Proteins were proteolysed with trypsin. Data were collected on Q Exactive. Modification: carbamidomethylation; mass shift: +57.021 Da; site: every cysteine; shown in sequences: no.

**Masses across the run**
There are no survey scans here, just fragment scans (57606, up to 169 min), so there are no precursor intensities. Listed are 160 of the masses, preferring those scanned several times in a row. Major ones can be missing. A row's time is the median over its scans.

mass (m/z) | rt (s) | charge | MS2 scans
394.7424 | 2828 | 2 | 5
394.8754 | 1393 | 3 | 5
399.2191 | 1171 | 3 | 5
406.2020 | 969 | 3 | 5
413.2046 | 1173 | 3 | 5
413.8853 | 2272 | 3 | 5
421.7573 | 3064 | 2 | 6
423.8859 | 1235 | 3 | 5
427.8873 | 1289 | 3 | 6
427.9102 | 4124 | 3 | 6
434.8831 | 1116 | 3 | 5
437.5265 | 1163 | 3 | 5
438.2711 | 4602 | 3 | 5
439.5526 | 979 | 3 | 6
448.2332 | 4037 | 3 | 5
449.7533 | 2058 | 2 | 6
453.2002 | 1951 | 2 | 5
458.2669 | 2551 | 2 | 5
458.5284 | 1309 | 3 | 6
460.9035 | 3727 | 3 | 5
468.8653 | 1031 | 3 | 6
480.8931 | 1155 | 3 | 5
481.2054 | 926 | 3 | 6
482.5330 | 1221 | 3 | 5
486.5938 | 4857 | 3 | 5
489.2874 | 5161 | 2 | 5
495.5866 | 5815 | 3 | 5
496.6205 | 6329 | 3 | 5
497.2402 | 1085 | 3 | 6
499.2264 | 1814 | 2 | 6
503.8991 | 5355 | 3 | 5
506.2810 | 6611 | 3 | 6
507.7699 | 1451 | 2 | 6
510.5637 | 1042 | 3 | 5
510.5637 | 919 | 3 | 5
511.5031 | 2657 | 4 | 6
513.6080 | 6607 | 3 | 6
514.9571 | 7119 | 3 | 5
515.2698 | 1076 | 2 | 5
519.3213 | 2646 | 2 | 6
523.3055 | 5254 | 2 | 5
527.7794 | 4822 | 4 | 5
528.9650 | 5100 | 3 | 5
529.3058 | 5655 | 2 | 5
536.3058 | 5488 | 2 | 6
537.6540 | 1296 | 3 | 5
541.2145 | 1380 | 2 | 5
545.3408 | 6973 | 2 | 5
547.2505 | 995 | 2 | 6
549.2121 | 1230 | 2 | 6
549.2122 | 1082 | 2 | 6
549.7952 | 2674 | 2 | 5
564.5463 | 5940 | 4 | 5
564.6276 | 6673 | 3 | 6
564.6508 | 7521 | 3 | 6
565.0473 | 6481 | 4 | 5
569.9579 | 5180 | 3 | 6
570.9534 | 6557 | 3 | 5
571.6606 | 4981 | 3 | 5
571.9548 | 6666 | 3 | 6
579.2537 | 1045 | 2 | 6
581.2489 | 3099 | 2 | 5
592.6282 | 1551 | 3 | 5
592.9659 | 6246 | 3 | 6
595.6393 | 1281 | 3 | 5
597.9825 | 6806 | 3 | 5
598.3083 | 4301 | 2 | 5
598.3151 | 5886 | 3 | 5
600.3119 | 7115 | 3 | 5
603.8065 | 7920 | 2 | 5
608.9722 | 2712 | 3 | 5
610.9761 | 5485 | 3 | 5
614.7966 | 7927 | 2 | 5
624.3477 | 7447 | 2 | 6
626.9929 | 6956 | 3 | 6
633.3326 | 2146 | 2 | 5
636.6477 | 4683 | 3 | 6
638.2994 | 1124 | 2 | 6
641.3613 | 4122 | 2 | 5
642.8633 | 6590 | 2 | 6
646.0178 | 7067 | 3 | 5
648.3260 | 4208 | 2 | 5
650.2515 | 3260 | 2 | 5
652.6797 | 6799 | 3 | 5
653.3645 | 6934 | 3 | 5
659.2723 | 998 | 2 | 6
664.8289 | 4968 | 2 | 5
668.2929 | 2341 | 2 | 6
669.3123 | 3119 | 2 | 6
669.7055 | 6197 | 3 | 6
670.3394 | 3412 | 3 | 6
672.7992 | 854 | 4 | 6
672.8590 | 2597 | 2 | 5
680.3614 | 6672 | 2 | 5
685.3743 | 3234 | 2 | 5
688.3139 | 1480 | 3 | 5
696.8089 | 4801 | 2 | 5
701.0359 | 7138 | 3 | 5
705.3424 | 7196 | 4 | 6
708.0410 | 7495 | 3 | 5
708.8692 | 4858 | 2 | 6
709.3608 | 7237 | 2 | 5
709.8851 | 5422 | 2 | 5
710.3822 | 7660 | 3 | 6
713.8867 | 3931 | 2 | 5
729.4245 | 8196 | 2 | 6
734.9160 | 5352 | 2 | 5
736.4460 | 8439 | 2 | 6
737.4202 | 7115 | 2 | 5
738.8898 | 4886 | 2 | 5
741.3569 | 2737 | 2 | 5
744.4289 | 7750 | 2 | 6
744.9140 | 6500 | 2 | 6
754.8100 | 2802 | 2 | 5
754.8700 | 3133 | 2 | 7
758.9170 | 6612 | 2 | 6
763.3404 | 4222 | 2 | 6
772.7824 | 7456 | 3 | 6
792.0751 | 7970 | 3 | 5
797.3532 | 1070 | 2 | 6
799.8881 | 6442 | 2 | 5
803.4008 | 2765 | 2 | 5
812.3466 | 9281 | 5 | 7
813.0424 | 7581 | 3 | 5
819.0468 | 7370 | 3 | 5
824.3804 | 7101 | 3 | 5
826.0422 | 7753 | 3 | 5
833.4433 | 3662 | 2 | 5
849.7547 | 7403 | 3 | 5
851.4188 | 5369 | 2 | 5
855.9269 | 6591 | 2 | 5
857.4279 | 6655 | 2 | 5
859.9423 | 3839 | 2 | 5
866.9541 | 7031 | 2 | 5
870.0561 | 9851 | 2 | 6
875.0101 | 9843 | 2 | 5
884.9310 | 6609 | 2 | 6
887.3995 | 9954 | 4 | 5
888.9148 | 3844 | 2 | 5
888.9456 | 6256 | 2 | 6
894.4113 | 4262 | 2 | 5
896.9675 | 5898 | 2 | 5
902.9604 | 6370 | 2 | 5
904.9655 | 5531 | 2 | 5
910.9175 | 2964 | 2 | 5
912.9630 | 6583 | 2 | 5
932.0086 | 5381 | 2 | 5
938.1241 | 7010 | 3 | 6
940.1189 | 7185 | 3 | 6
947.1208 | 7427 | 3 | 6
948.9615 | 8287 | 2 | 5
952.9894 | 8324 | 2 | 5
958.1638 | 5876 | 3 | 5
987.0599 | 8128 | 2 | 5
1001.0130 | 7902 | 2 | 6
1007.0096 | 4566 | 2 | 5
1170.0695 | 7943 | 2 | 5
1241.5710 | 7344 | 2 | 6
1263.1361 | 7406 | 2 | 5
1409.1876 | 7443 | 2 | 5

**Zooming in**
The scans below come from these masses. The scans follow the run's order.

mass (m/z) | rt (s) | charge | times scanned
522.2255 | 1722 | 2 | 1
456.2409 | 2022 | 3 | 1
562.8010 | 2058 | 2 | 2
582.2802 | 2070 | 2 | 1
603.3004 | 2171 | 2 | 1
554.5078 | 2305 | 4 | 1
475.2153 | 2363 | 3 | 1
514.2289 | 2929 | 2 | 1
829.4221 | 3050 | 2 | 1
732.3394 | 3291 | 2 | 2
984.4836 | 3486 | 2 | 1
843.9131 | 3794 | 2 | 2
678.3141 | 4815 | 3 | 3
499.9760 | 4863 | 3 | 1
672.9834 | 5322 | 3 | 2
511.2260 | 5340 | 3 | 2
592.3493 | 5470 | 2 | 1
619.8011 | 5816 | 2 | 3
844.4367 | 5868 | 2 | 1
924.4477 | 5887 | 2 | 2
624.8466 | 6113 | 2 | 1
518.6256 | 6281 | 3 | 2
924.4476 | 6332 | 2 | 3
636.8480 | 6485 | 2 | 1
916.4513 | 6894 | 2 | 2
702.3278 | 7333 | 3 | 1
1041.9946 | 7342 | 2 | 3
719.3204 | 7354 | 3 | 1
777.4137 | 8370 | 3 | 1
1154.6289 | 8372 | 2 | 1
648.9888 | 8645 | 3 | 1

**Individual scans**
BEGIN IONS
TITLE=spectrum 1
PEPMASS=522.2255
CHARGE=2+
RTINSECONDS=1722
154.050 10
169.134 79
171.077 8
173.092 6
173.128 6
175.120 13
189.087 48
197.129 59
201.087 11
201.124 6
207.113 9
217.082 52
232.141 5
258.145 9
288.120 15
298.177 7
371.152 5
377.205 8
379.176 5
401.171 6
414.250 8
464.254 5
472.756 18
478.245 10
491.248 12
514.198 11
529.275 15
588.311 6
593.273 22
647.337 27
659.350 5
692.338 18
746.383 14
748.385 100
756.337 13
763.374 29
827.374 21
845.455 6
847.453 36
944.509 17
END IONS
Fragment assignments:
* 175.120 = y1
* 189.087 = a2
* 217.082 = b2
* 232.141 = y2
* 288.120 = b3
* 379.176 = y3
* 414.250 = y4-64
* 478.245 = y4
* 529.275 = y5-64
* 593.273 = y5
* 692.338 = y6-64
* 756.337 = y6
* 763.374 = y7-64
* 827.374 = y7
Likeliest peptide: SEAYDVM[+15.9949]GR
P(correct): 99%
Close rivals: none

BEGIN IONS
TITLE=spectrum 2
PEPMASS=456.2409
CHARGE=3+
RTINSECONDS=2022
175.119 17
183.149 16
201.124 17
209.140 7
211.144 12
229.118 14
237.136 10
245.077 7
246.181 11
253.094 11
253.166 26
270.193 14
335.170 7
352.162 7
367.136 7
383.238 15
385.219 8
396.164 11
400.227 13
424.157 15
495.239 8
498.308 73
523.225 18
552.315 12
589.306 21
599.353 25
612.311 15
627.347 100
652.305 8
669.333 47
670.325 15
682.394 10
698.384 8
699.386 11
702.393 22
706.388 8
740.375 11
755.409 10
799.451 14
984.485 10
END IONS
Fragment assignments:
* 385.219 = y3
* 498.308 = y4
* 627.347 = y5
* 698.384 = y6
Likeliest peptide: DQTNPLAELTHK
P(correct): 45%
Close rivals: none

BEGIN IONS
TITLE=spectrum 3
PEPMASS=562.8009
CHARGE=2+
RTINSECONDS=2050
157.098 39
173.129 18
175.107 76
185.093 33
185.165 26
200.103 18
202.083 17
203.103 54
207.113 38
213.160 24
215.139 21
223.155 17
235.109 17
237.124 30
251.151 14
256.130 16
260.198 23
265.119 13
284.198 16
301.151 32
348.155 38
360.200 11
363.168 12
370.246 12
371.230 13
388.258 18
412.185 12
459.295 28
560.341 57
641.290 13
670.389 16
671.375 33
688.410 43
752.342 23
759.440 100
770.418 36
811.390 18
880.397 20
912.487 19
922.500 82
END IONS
Fragment assignments:
* 175.107 = a2
* 185.093 = b2-18
* 200.103 = int. AQ
* 203.103 = b2
* 207.113 = int. YA-28
* 235.109 = int. YA
* 237.124 = int. TY-28
* 260.198 = y2
* 265.119 = int. TY
* 301.151 = int. AQT
* 348.155 = b3-18
* 363.168 = int. YAQ
* 370.246 = y3-18
* 371.230 = y3-17
* 388.258 = y3
* 459.295 = y4
* 560.341 = y5
* 670.389 = y6-18
* 671.375 = y6-17
* 688.410 = y6
* 759.440 = y7
* 922.500 = y8
Likeliest peptide: TTYAQTAQIK
P(correct): 99%
Close rivals: none

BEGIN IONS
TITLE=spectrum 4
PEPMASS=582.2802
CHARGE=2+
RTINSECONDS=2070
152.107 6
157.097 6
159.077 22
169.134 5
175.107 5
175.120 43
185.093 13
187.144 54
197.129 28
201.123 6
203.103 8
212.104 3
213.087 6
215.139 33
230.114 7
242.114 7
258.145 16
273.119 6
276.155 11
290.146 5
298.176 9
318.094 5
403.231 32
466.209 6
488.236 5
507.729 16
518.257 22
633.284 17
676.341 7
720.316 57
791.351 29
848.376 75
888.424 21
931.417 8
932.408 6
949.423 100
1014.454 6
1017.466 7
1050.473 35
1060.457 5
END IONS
Fragment assignments:
* 159.077 = int. TG
* 175.107 = int. TT-28
* 175.120 = y1
* 185.093 = int. TT-18
* 187.144 = a2
* 197.129 = b2-18
* 203.103 = int. TT
* 212.104 = int. TGA-18
* 215.139 = b2
* 230.114 = int. TGA
* 273.119 = y2-17
* 290.146 = y2
* 298.176 = b3-18
* 318.094 = int. SDD
* 403.231 = y3
* 466.209 = y9-18^2+
* 518.257 = y4
* 633.284 = y5
* 720.316 = y6
* 791.351 = y7
* 848.376 = y8
* 931.417 = y9-18
* 949.423 = y9
* 1050.473 = y10
Likeliest peptide: ITTGASDDLDR
P(correct): 99%
Close rivals: none

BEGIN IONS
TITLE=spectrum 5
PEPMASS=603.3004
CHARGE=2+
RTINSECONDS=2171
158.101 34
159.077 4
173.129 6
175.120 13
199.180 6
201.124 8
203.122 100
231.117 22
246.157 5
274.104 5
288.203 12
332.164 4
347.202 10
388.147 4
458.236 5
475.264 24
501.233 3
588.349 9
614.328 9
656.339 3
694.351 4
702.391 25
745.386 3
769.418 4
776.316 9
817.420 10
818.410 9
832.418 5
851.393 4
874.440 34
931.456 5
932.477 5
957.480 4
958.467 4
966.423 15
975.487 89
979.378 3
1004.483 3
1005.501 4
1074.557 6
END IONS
Fragment assignments:
* 159.077 = int. TG
* 173.129 = int. VT-28
* 175.120 = y1
* 201.124 = int. VT
* 203.122 = a2
* 231.117 = b2
* 246.157 = y2
* 274.104 = int. TGD
* 332.164 = b3
* 347.202 = y3
* 388.147 = int. TGDN
* 458.236 = y4-17
* 475.264 = y4
* 588.349 = y5
* 702.391 = y6
* 817.420 = y7
* 874.440 = y8
* 957.480 = y9-18
* 958.467 = y9-17
* 975.487 = y9
* 1074.557 = y10
Likeliest peptide: MVTGDNIQTAR
P(correct): 99%
Close rivals: none

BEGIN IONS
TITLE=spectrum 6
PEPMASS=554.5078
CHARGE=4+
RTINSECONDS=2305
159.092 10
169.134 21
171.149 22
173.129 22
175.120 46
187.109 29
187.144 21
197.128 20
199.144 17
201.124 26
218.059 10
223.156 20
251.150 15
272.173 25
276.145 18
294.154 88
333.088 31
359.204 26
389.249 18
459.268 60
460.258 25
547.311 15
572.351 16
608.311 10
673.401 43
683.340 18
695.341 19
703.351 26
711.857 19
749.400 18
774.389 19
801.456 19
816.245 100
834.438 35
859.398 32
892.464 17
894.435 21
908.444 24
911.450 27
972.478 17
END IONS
Fragment assignments:
* 175.120 = y1
* 459.268 = y4
* 572.351 = y5
* 673.401 = y6
* 801.456 = y7
Likeliest peptide: M[+15.9949]NFSHGSHEYHAQTIANVR
P(correct): 90%
Close rivals: none

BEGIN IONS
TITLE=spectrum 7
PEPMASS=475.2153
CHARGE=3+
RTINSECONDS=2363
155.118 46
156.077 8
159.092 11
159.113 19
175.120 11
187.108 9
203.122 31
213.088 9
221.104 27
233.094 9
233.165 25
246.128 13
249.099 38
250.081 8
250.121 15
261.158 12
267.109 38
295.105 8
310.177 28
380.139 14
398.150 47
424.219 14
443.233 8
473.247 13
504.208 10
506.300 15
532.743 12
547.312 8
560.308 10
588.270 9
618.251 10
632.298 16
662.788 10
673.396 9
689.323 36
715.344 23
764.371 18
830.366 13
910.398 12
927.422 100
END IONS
Fragment assignments: none
Likeliest peptide: unidentified

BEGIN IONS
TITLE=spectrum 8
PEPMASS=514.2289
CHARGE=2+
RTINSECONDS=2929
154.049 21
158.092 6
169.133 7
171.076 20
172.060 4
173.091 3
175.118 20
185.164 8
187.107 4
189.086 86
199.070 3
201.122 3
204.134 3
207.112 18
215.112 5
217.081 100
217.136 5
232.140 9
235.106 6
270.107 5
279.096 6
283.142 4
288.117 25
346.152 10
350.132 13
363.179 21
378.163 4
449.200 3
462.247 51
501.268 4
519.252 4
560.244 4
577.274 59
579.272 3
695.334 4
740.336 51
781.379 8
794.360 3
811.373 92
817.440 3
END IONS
Compared with scan 1, the neutral mass is about 15.99 Da lighter. Recurring here: that scan's b2, b3, y1 and y2. Moved by the same mass: that scan's y3 to 363.179, y4 to 462.247, y5 to 577.274, y6 to 740.336, y7 to 811.373.
Fragment assignments:
* 158.092 = y1-17
* 175.118 = y1
* 189.086 = a2
* 199.070 = b2-18
* 207.112 = int. AY-28
* 215.112 = y2-17
* 217.081 = b2
* 232.140 = y2
* 235.106 = int. AY
* 270.107 = b3-18
* 279.096 = int. YD
* 288.117 = b3
* 346.152 = y3-17
* 350.132 = int. AYD
* 363.179 = y3
* 378.163 = int. YDV
* 449.200 = int. AYDV
* 462.247 = y4
* 560.244 = y5-17
* 577.274 = y5
* 740.336 = y6
* 811.373 = y7
Likeliest peptide: SEAYDVMGR
P(correct): 99%
Close rivals: none

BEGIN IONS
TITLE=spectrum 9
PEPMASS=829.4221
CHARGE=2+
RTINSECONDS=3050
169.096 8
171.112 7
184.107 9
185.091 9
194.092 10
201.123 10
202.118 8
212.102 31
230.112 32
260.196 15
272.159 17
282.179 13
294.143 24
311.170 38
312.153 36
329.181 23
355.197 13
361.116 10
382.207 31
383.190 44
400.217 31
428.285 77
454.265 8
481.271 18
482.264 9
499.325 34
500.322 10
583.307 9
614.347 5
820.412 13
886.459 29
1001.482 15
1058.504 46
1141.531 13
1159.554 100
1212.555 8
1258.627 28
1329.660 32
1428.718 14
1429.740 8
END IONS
Fragment assignments:
* 169.096 = int. AP
* 171.112 = int. VA
* 201.123 = int. TV
* 202.118 = a2
* 212.102 = b2-18
* 230.112 = b2
* 260.196 = y2
* 272.159 = int. TVA
* 282.179 = int. PAL
* 311.170 = b3-18
* 312.153 = b3-17
* 329.181 = b3
* 382.207 = b4-18
* 383.190 = b4-17
* 400.217 = b4
* 428.285 = y4
* 481.271 = b5-18
* 482.264 = b5-17
* 499.325 = y5
* 583.307 = b6-17
* 614.347 = y6
* 820.412 = precursor-18^2+
* 886.459 = y9
* 1001.482 = y10
* 1058.504 = y11
* 1159.554 = y12
* 1212.555 = b13-18
* 1258.627 = y13
* 1329.660 = y14
* 1428.718 = y15
Likeliest peptide: QTVAVTGDGTNDAPALK
P(correct): 99%
Close rivals: none

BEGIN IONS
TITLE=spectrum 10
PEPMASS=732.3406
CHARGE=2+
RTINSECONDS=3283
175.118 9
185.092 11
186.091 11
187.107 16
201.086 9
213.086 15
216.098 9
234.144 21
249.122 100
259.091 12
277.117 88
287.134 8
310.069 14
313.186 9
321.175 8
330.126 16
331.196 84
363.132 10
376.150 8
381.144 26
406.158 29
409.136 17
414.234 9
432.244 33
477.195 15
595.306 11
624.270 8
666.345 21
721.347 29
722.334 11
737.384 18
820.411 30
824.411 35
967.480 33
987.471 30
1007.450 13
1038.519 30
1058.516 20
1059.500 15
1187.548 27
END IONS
Fragment assignments:
* 201.086 = int. EA
* 249.122 = a2
* 259.091 = int. EE
* 277.117 = b2
* 330.126 = int. EEA
* 406.158 = b3
* 477.195 = b4
* 666.345 = y6
* 737.384 = y7
* 824.411 = y8
* 987.471 = y9
* 1058.516 = y10
* 1187.548 = y11
Likeliest peptide: FEEAYSASYTPAK
P(correct): 99%
Close rivals: none

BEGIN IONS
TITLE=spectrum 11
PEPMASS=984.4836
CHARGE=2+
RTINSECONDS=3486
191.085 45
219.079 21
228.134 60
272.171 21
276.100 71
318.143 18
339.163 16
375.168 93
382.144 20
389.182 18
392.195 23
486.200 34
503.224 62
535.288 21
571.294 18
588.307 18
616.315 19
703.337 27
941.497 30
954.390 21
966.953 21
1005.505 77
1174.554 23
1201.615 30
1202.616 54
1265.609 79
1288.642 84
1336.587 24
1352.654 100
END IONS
Fragment assignments:
* 228.134 = b3
* 276.100 = int. M[+15.9949]Q
* 375.168 = b4
* 389.182 = y3-17
* 486.200 = b5-17
* 503.224 = b5
* 588.307 = y5-18
* 616.315 = b6
* 703.337 = b7
* 1005.505 = y9
* 1265.609 = y11
* 1352.654 = y12
Likeliest peptide: AGVM[+15.9949]QISPYPTSNTVQMK
P(correct): 90%
Close rivals: none

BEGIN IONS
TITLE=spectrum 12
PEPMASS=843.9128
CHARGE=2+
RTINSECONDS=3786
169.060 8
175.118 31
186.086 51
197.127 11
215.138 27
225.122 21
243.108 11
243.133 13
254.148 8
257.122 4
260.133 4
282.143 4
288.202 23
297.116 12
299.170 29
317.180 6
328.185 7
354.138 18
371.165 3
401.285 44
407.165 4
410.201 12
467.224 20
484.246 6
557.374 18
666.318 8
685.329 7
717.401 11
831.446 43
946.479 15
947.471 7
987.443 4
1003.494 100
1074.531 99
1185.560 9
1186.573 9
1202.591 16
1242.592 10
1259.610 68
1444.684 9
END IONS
Fragment assignments:
* 175.118 = y1
* 186.086 = int. GQ
* 215.138 = a2
* 225.122 = b2-18
* 243.108 = int. GQG
* 243.133 = b2
* 257.122 = int. GQA
* 282.143 = b3-18
* 288.202 = y2
* 299.170 = int. LGQ
* 371.165 = int. GQGQ
* 401.285 = y3
* 410.201 = b4-18
* 467.224 = b5-18
* 557.374 = y5
* 666.318 = b7-18
* 685.329 = y13-18^2+
* 717.401 = y6
* 831.446 = y7
* 946.479 = y8
* 1003.494 = y9
* 1074.531 = y10
* 1185.560 = y11-17
* 1202.591 = y11
* 1242.592 = y12-17
* 1259.610 = y12
* 1444.684 = y14
Likeliest peptide: ELGQGQAGDNCGVLLR
P(correct): 99%
Close rivals: none

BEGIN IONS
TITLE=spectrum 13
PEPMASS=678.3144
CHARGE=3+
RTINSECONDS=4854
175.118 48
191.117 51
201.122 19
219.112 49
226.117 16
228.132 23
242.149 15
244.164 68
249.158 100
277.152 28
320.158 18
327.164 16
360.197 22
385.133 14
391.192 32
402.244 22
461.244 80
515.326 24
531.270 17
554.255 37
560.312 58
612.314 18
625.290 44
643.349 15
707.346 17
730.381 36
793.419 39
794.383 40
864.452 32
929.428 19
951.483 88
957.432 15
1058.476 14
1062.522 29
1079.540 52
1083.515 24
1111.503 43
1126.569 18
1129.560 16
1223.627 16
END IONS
Fragment assignments:
* 175.118 = y1
* 191.117 = a2
* 219.112 = b2
* 320.158 = b3
* 327.164 = int. PTQ
* 360.197 = y3
* 461.244 = y4
* 560.312 = y5
* 643.349 = y6-64
* 707.346 = y6
* 730.381 = y7-64
* 794.383 = y7
* 957.432 = y8
Likeliest peptide: AFTPTQAEETYSM[+15.9949]VTANR
P(correct): 99%
Close rivals: none

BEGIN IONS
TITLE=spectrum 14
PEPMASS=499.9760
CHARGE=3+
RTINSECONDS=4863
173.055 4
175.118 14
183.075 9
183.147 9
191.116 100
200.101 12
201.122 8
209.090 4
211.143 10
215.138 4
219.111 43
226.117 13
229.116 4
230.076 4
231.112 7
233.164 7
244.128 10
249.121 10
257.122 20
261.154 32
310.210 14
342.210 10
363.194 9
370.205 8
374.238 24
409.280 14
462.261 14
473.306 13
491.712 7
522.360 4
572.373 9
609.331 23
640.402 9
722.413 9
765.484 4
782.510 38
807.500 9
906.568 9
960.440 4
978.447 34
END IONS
Fragment assignments:
* 183.147 = int. PI-28
* 191.116 = a2
* 200.101 = int. AQ
* 211.143 = int. PI
* 219.111 = b2
* 244.128 = y2-17
* 257.122 = int. AQG
* 261.154 = y2
* 310.210 = int. PIV
* 370.205 = int. AQGL
* 374.238 = y3
* 409.280 = int. PIVV
* 473.306 = y4
* 522.360 = int. PIVVL
* 572.373 = y5
* 640.402 = y12^2+
* 765.484 = y7-17
* 782.510 = y7
Likeliest peptide: AFAQGLKPIVVLNK
P(correct): 45%
Close rivals: AFAQGLKPIVVINK [45%]

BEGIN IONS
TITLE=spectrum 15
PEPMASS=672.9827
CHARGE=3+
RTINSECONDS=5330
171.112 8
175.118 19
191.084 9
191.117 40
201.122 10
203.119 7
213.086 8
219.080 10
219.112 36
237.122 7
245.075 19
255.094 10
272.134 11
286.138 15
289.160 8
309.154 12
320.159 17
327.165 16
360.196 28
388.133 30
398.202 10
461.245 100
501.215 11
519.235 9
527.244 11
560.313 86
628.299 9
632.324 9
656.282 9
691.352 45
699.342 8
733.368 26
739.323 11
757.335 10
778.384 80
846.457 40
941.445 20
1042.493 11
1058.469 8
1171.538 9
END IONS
Compared with scan 13, this peptide measures about 16.00 Da lighter. Recurring here: scan 13's b2, b3, y1, y3, y4 and y5. Shifted by that mass: that scan's y6 to 691.352, y7 to 778.384, y8 to 941.445.
Fragment assignments:
* 175.118 = y1
* 191.084 = int. SM-28
* 191.117 = a2
* 201.122 = int. VT
* 219.080 = int. SM
* 219.112 = b2
* 272.134 = y2-17
* 289.160 = y2
* 309.154 = int. PTQ-18
* 320.159 = b3
* 327.165 = int. PTQ
* 360.196 = y3
* 398.202 = int. PTQA
* 461.245 = y4
* 527.244 = int. PTQAE
* 560.313 = y5
* 628.299 = b6-18
* 656.282 = int. PTQAEE
* 691.352 = y6
* 699.342 = b7-18
* 778.384 = y7
* 941.445 = y8
* 1042.493 = y9
* 1058.469 = b10-18
* 1171.538 = y10
Likeliest peptide: AFTPTQAEETYSMVTANR
P(correct): 99%
Close rivals: none

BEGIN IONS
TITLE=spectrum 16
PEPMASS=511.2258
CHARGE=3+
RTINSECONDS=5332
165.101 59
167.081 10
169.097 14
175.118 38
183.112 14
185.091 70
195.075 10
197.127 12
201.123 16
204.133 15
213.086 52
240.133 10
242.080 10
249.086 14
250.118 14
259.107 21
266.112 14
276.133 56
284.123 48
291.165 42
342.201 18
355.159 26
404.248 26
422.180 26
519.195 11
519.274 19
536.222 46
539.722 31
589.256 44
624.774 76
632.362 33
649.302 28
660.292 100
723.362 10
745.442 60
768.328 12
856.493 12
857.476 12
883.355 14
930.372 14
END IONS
Fragment assignments:
* 169.097 = int. PA
* 175.118 = y1
* 185.091 = a2
* 195.075 = b2-18
* 213.086 = b2
* 240.133 = int. PAA
* 266.112 = b3-18
* 284.123 = b3
* 355.159 = b4
* 539.722 = y8^2+
* 589.256 = y9^2+
* 624.774 = y10^2+
* 660.292 = y11^2+
Likeliest peptide: DPAAVM[+15.9949]FEINACR with a sodium ion in place of a proton (+21.982 Da) (unlocalised)
P(correct): 40%
Close rivals: none

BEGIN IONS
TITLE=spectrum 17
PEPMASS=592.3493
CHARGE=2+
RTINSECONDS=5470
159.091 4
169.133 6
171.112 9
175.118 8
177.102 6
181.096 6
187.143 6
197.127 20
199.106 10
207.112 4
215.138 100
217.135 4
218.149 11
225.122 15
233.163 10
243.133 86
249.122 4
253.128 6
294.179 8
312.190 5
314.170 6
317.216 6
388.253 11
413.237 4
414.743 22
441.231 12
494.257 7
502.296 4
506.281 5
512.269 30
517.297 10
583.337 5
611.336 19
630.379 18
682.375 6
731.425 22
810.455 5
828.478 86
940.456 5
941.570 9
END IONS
Fragment assignments:
* 171.112 = int. AV
* 181.096 = int. PT-18
* 199.106 = int. PT
* 215.138 = a2
* 218.149 = y2
* 225.122 = b2-18
* 243.133 = b2
* 294.179 = int. LPT-18
* 312.190 = int. LPT
* 314.170 = int. LEA
* 317.216 = y3
* 388.253 = y4
* 413.237 = int. LEAV
* 414.743 = y8^2+
* 441.231 = int. PTLE
* 512.269 = int. PTLEA
* 517.297 = y5
* 583.337 = precursor-18^2+
* 611.336 = int. PTLEAV
* 630.379 = y6
* 731.425 = y7
* 828.478 = y8
* 941.570 = y9
Likeliest peptide: ELLPTLEAVAK
P(correct): 99%
Close rivals: none

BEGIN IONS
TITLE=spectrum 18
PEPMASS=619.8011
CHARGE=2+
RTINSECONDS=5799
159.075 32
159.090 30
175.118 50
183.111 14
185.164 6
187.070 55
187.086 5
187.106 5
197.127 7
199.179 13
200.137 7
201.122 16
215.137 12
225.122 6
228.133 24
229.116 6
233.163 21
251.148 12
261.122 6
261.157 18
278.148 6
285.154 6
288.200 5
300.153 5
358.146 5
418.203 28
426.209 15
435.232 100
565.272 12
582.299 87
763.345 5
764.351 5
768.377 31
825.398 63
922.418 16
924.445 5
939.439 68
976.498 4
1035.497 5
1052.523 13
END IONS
Fragment assignments:
* 159.075 = a2
* 159.090 = imm. W
* 175.118 = y1
* 187.070 = b2
* 200.137 = int. LN-28
* 228.133 = int. LN
* 261.122 = int. PY
* 285.154 = int. LNG
* 300.153 = b3
* 358.146 = int. NGW
* 418.203 = y3-17
* 435.232 = y3
* 565.272 = y4-17
* 582.299 = y4
* 768.377 = y5
* 825.398 = y6
* 922.418 = y7-17
* 939.439 = y7
* 1035.497 = y8-17
* 1052.523 = y8
Likeliest peptide: GELNGWFPYR
P(correct): 99%
Close rivals: none

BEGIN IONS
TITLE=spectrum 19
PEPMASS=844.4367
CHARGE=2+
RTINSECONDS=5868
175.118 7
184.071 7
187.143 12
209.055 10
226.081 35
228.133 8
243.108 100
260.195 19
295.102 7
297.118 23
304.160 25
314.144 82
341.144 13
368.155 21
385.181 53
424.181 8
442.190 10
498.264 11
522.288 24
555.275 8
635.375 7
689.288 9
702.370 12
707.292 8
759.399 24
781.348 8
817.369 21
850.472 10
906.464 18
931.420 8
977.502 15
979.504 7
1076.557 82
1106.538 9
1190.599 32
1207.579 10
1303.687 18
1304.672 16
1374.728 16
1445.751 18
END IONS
Fragment assignments:
* 226.081 = b2-17
* 228.133 = int. LN
* 243.108 = b2
* 260.195 = y2
* 297.118 = b3-17
* 314.144 = b3
* 341.144 = int. NPE
* 368.155 = b4-17
* 385.181 = b4
* 442.190 = int. PENT
* 498.264 = b5
* 522.288 = y4
* 555.275 = int. PENTI
* 635.375 = y5
* 979.504 = y8
* 1076.557 = y9
* 1190.599 = y10
* 1303.687 = y11
* 1374.728 = y12
* 1445.751 = y13
Likeliest peptide: NQAALNPENTIFDIK
P(correct): 99%
Close rivals: none

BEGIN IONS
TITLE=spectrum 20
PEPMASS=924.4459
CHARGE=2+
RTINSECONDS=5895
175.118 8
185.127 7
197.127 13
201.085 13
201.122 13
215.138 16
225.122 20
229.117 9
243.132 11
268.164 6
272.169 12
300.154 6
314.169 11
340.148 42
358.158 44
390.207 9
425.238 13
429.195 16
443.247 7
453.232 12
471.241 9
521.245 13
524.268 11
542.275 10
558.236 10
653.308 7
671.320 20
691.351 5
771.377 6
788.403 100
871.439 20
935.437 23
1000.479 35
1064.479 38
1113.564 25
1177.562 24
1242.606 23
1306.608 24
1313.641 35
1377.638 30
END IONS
Fragment assignments: none
Likeliest peptide: unassigned

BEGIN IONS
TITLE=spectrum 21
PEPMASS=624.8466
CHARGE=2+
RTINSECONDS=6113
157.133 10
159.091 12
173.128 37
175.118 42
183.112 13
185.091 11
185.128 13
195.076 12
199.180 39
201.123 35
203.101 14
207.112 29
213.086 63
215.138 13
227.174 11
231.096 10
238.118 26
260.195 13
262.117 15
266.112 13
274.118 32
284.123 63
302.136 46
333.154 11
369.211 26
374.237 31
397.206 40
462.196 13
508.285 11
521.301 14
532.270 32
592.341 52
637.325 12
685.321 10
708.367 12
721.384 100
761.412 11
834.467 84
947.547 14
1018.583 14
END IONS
Fragment assignments:
* 157.133 = int. AL-28
* 185.128 = int. AL
* 199.180 = int. LI-28
* 203.101 = a2
* 213.086 = b2-18
* 227.174 = int. LI
* 231.096 = b2
* 260.195 = y2
* 262.117 = int. FN
* 284.123 = b3-18
* 302.136 = b3
* 333.154 = int. AFN
* 374.237 = y3
* 397.206 = b4-18
* 462.196 = int. EAFN
* 521.301 = y4
* 592.341 = y5
* 721.384 = y6
* 834.467 = y7
* 947.547 = y8
* 1018.583 = y9
Likeliest peptide: ETALIEAFNLK
P(correct): 99%
Close rivals: none

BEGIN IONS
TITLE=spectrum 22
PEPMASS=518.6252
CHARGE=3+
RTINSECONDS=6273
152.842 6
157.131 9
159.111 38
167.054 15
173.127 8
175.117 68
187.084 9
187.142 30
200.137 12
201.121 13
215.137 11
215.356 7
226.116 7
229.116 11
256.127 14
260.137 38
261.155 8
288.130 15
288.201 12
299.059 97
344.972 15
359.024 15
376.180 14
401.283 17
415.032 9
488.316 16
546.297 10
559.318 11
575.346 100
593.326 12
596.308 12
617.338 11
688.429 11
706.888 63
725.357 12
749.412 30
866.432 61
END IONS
Fragment assignments:
* 173.127 = int. IS-28
* 175.117 = y1
* 201.121 = int. IS
* 256.127 = b2
* 288.201 = y2
* 401.283 = y3
* 488.316 = y4
* 575.346 = y5
* 593.326 = y10^2+
* 688.429 = y6
* 706.888 = y12^2+
* 866.432 = b7
Likeliest peptide: [+42.0106]-VNIRPDEISSIIR
P(correct): 99%
Close rivals: none

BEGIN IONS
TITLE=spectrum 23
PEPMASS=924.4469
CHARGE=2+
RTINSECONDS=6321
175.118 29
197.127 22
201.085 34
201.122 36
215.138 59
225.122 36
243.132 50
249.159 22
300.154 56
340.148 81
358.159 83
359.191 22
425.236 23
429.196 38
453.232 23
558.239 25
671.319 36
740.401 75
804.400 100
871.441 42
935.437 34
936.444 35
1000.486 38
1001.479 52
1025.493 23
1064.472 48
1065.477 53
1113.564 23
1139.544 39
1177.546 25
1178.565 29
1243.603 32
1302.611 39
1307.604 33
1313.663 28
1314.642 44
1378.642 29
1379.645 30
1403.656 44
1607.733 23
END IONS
Fragment assignments: none
Likeliest peptide: no confident match

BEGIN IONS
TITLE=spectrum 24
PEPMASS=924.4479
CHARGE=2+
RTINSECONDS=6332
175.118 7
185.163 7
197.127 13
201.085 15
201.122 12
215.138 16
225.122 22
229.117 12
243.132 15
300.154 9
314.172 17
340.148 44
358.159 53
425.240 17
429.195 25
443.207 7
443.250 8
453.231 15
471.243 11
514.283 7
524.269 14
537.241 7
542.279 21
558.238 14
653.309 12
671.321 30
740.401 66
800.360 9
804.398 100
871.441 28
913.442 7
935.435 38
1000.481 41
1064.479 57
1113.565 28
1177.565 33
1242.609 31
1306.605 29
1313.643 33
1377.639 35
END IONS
Fragment assignments: none
Likeliest peptide: unknown

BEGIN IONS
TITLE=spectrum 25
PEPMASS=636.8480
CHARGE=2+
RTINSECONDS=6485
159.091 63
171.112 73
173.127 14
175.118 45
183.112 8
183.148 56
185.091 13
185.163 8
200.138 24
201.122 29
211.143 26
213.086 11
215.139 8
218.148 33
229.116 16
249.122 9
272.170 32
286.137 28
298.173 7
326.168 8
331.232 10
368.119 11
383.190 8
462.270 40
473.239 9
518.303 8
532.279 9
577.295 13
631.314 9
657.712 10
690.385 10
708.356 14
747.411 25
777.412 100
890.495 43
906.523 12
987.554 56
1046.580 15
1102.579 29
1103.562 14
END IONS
Fragment assignments:
* 171.112 = b2
* 183.148 = int. PL-28
* 185.091 = int. DP-28
* 200.138 = y2-18
* 201.122 = y2-17
* 211.143 = int. PL
* 213.086 = int. DP
* 218.148 = y2
* 229.116 = int. ID
* 286.137 = b3
* 298.173 = int. PLS
* 326.168 = int. IDP
* 331.232 = y3
* 383.190 = b4
* 462.270 = y4
* 473.239 = int. LDML
* 577.295 = y5
* 690.385 = y6
* 777.412 = y7
* 890.495 = y8
* 987.554 = y9
* 1102.579 = y10
Likeliest peptide: GIDPLSLDMLAK
P(correct): 99%
Close rivals: none

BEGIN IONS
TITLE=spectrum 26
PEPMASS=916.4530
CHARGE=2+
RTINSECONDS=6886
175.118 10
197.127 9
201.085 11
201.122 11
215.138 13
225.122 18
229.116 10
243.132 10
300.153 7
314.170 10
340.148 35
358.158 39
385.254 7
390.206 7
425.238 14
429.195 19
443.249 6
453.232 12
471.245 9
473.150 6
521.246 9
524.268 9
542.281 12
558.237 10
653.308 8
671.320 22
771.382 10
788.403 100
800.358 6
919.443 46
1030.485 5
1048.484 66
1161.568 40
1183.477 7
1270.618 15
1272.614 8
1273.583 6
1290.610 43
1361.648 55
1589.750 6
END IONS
Fragment assignments: none
Likeliest peptide: unidentified

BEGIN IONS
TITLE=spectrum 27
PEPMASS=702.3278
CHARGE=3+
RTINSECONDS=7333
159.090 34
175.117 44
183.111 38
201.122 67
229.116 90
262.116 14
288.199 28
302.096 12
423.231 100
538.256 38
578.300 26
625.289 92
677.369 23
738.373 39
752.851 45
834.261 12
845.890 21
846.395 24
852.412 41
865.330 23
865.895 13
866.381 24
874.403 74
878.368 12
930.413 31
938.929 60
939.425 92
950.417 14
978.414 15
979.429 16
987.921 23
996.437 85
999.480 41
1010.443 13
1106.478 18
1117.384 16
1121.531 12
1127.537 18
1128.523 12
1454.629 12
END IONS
Fragment assignments: none
Likeliest peptide: unassigned

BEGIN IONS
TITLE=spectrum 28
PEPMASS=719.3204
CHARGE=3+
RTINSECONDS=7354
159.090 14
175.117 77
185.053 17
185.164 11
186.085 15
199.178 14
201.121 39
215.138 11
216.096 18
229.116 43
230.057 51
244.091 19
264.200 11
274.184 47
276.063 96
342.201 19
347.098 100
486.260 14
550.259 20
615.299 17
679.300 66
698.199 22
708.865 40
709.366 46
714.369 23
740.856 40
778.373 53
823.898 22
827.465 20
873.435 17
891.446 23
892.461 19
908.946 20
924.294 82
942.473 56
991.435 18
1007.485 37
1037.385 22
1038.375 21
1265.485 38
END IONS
Fragment assignments:
* 175.117 = y1
* 201.121 = int. ID-28
* 229.116 = int. ID
* 274.184 = y2
* 276.063 = b2
* 342.201 = int. LID
* 347.098 = b3
* 486.260 = y4-64
* 550.259 = y4
* 615.299 = y5-64
* 679.300 = y5
* 708.865 = y12-64^2+
* 709.366 = y12-64^2+ isotope
* 714.369 = y6-64
* 740.856 = y12^2+
* 778.373 = y6
* 873.435 = y7-18
* 891.446 = y7
* 924.294 = b8
* 942.473 = y8-64
* 1037.385 = b9
* 1265.485 = b11
Likeliest peptide: CDAVDDPELIDLVEM[+15.9949]EVR plus a sodium ion in place of a proton (+21.982 Da), site not determined
P(correct): 90%
Close rivals: none

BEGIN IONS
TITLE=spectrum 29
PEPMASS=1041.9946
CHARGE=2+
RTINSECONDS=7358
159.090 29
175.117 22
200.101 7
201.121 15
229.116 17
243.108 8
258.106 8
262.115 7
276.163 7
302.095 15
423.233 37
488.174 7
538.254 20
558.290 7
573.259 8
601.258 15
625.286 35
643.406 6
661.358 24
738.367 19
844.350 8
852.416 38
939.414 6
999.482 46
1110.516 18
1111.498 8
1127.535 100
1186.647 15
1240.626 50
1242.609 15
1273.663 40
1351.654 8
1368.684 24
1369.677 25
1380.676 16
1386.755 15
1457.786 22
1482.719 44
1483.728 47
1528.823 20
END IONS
Fragment assignments:
* 159.090 = imm. W
* 175.117 = y1
* 201.121 = a2
* 229.116 = b2
* 243.108 = int. NQ
* 262.115 = int. FN
* 276.163 = y2
* 302.095 = int. DEG
* 423.233 = y3
* 488.174 = int. DEGW
* 538.254 = y4
* 573.259 = a5
* 601.258 = b5
* 625.286 = y5
* 738.367 = y6
* 852.416 = y7
* 939.414 = b8-17
* 999.482 = y8
* 1110.516 = y9-17
* 1127.535 = y9
* 1240.626 = y10
* 1351.654 = y11-17
* 1368.684 = y11
* 1369.677 = y11 isotope
* 1482.719 = y12
* 1483.728 = y12 isotope
Likeliest peptide: LDEGWNQIQFNLSDFTR
P(correct): 99%
Close rivals: none

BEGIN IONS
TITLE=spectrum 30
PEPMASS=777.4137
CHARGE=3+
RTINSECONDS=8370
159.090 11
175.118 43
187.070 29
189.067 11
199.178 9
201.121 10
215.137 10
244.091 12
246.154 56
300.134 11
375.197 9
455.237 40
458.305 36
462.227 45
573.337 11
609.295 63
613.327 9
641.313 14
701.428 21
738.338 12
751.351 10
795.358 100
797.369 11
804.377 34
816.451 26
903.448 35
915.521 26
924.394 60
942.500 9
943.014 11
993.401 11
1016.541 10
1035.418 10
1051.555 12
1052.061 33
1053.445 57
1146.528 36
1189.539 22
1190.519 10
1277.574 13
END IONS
Fragment assignments:
* 175.118 = y1
* 300.134 = b3
* 458.305 = y4
* 573.337 = y5
* 701.428 = y6
* 816.451 = y7
* 915.521 = y8
* 942.500 = y16^2+
* 993.401 = b8
* 1051.555 = y18^2+
* 1189.539 = b10
Likeliest peptide: MPAFFETFPVILVDKDGIIR with a sodium ion in place of a proton (+21.982 Da); the site is not settled
P(correct): 90%
Close rivals: none

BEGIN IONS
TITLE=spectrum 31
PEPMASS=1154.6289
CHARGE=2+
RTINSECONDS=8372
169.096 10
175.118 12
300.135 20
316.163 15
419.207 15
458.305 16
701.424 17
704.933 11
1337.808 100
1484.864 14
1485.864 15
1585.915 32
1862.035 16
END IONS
Compared with scan 30, this peptide measures about 21.98 Da lighter. Shared peaks include scan 30's b3, y1, y4 and y6.
Fragment assignments:
* 169.096 = int. PA
* 175.118 = y1
* 300.135 = b3
* 316.163 = int. PAF
* 458.305 = y4
* 701.424 = y6
* 1337.808 = y12
* 1484.864 = y13
* 1485.864 = y13 isotope
* 1585.915 = y14
* 1862.035 = y16
Likeliest peptide: MPAFFETFPVILVDKDGIIR
P(correct): 90%
Close rivals: none

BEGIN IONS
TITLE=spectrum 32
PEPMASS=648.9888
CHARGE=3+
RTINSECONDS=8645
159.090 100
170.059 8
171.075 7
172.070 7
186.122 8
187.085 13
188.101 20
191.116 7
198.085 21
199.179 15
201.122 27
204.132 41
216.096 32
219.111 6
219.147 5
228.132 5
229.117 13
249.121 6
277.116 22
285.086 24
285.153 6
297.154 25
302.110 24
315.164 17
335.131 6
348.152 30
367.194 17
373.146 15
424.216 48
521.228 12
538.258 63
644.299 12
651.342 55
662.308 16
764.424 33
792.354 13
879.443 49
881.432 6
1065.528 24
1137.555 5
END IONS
Fragment assignments: none
Likeliest peptide: none found

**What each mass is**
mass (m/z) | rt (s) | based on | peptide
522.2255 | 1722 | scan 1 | SEAYDVM[+15.9949]GR
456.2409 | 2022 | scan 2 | DQTNPLAELTHK (only a guess)
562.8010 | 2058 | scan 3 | TTYAQTAQIK
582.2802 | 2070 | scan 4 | ITTGASDDLDR
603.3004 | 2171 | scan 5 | MVTGDNIQTAR
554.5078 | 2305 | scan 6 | M[+15.9949]NFSHGSHEYHAQTIANVR
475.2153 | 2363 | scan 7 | no label
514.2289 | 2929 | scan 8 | SEAYDVMGR
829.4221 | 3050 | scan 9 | QTVAVTGDGTNDAPALK
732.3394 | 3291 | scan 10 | FEEAYSASYTPAK
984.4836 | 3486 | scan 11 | AGVM[+15.9949]QISPYPTSNTVQMK
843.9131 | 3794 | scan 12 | ELGQGQAGDNCGVLLR
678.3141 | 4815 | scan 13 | AFTPTQAEETYSM[+15.9949]VTANR
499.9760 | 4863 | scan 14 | AFAQGLKPIVVLNK (I or L uncertain)
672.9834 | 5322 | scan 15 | AFTPTQAEETYSMVTANR
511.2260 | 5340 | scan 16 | DPAAVM[+15.9949]FEINACR + a sodium ion in place of a proton (+21.982 Da) (site open) (only a guess)
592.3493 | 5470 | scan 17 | ELLPTLEAVAK
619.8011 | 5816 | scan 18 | GELNGWFPYR
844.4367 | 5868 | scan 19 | NQAALNPENTIFDIK
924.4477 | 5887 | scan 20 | no label
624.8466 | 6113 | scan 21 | ETALIEAFNLK
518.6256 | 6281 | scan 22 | [+42.0106]-VNIRPDEISSIIR
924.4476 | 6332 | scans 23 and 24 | no label
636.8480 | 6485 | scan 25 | GIDPLSLDMLAK
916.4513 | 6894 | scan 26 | no label
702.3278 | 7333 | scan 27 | no label
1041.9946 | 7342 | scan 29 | LDEGWNQIQFNLSDFTR
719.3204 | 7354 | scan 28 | CDAVDDPELIDLVEM[+15.9949]EVR + a sodium ion in place of a proton (+21.982 Da) (site open)
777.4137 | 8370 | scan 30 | MPAFFETFPVILVDKDGIIR and a sodium ion in place of a proton (+21.982 Da), position not fixed by the fragments
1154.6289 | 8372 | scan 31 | MPAFFETFPVILVDKDGIIR
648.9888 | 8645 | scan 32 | no label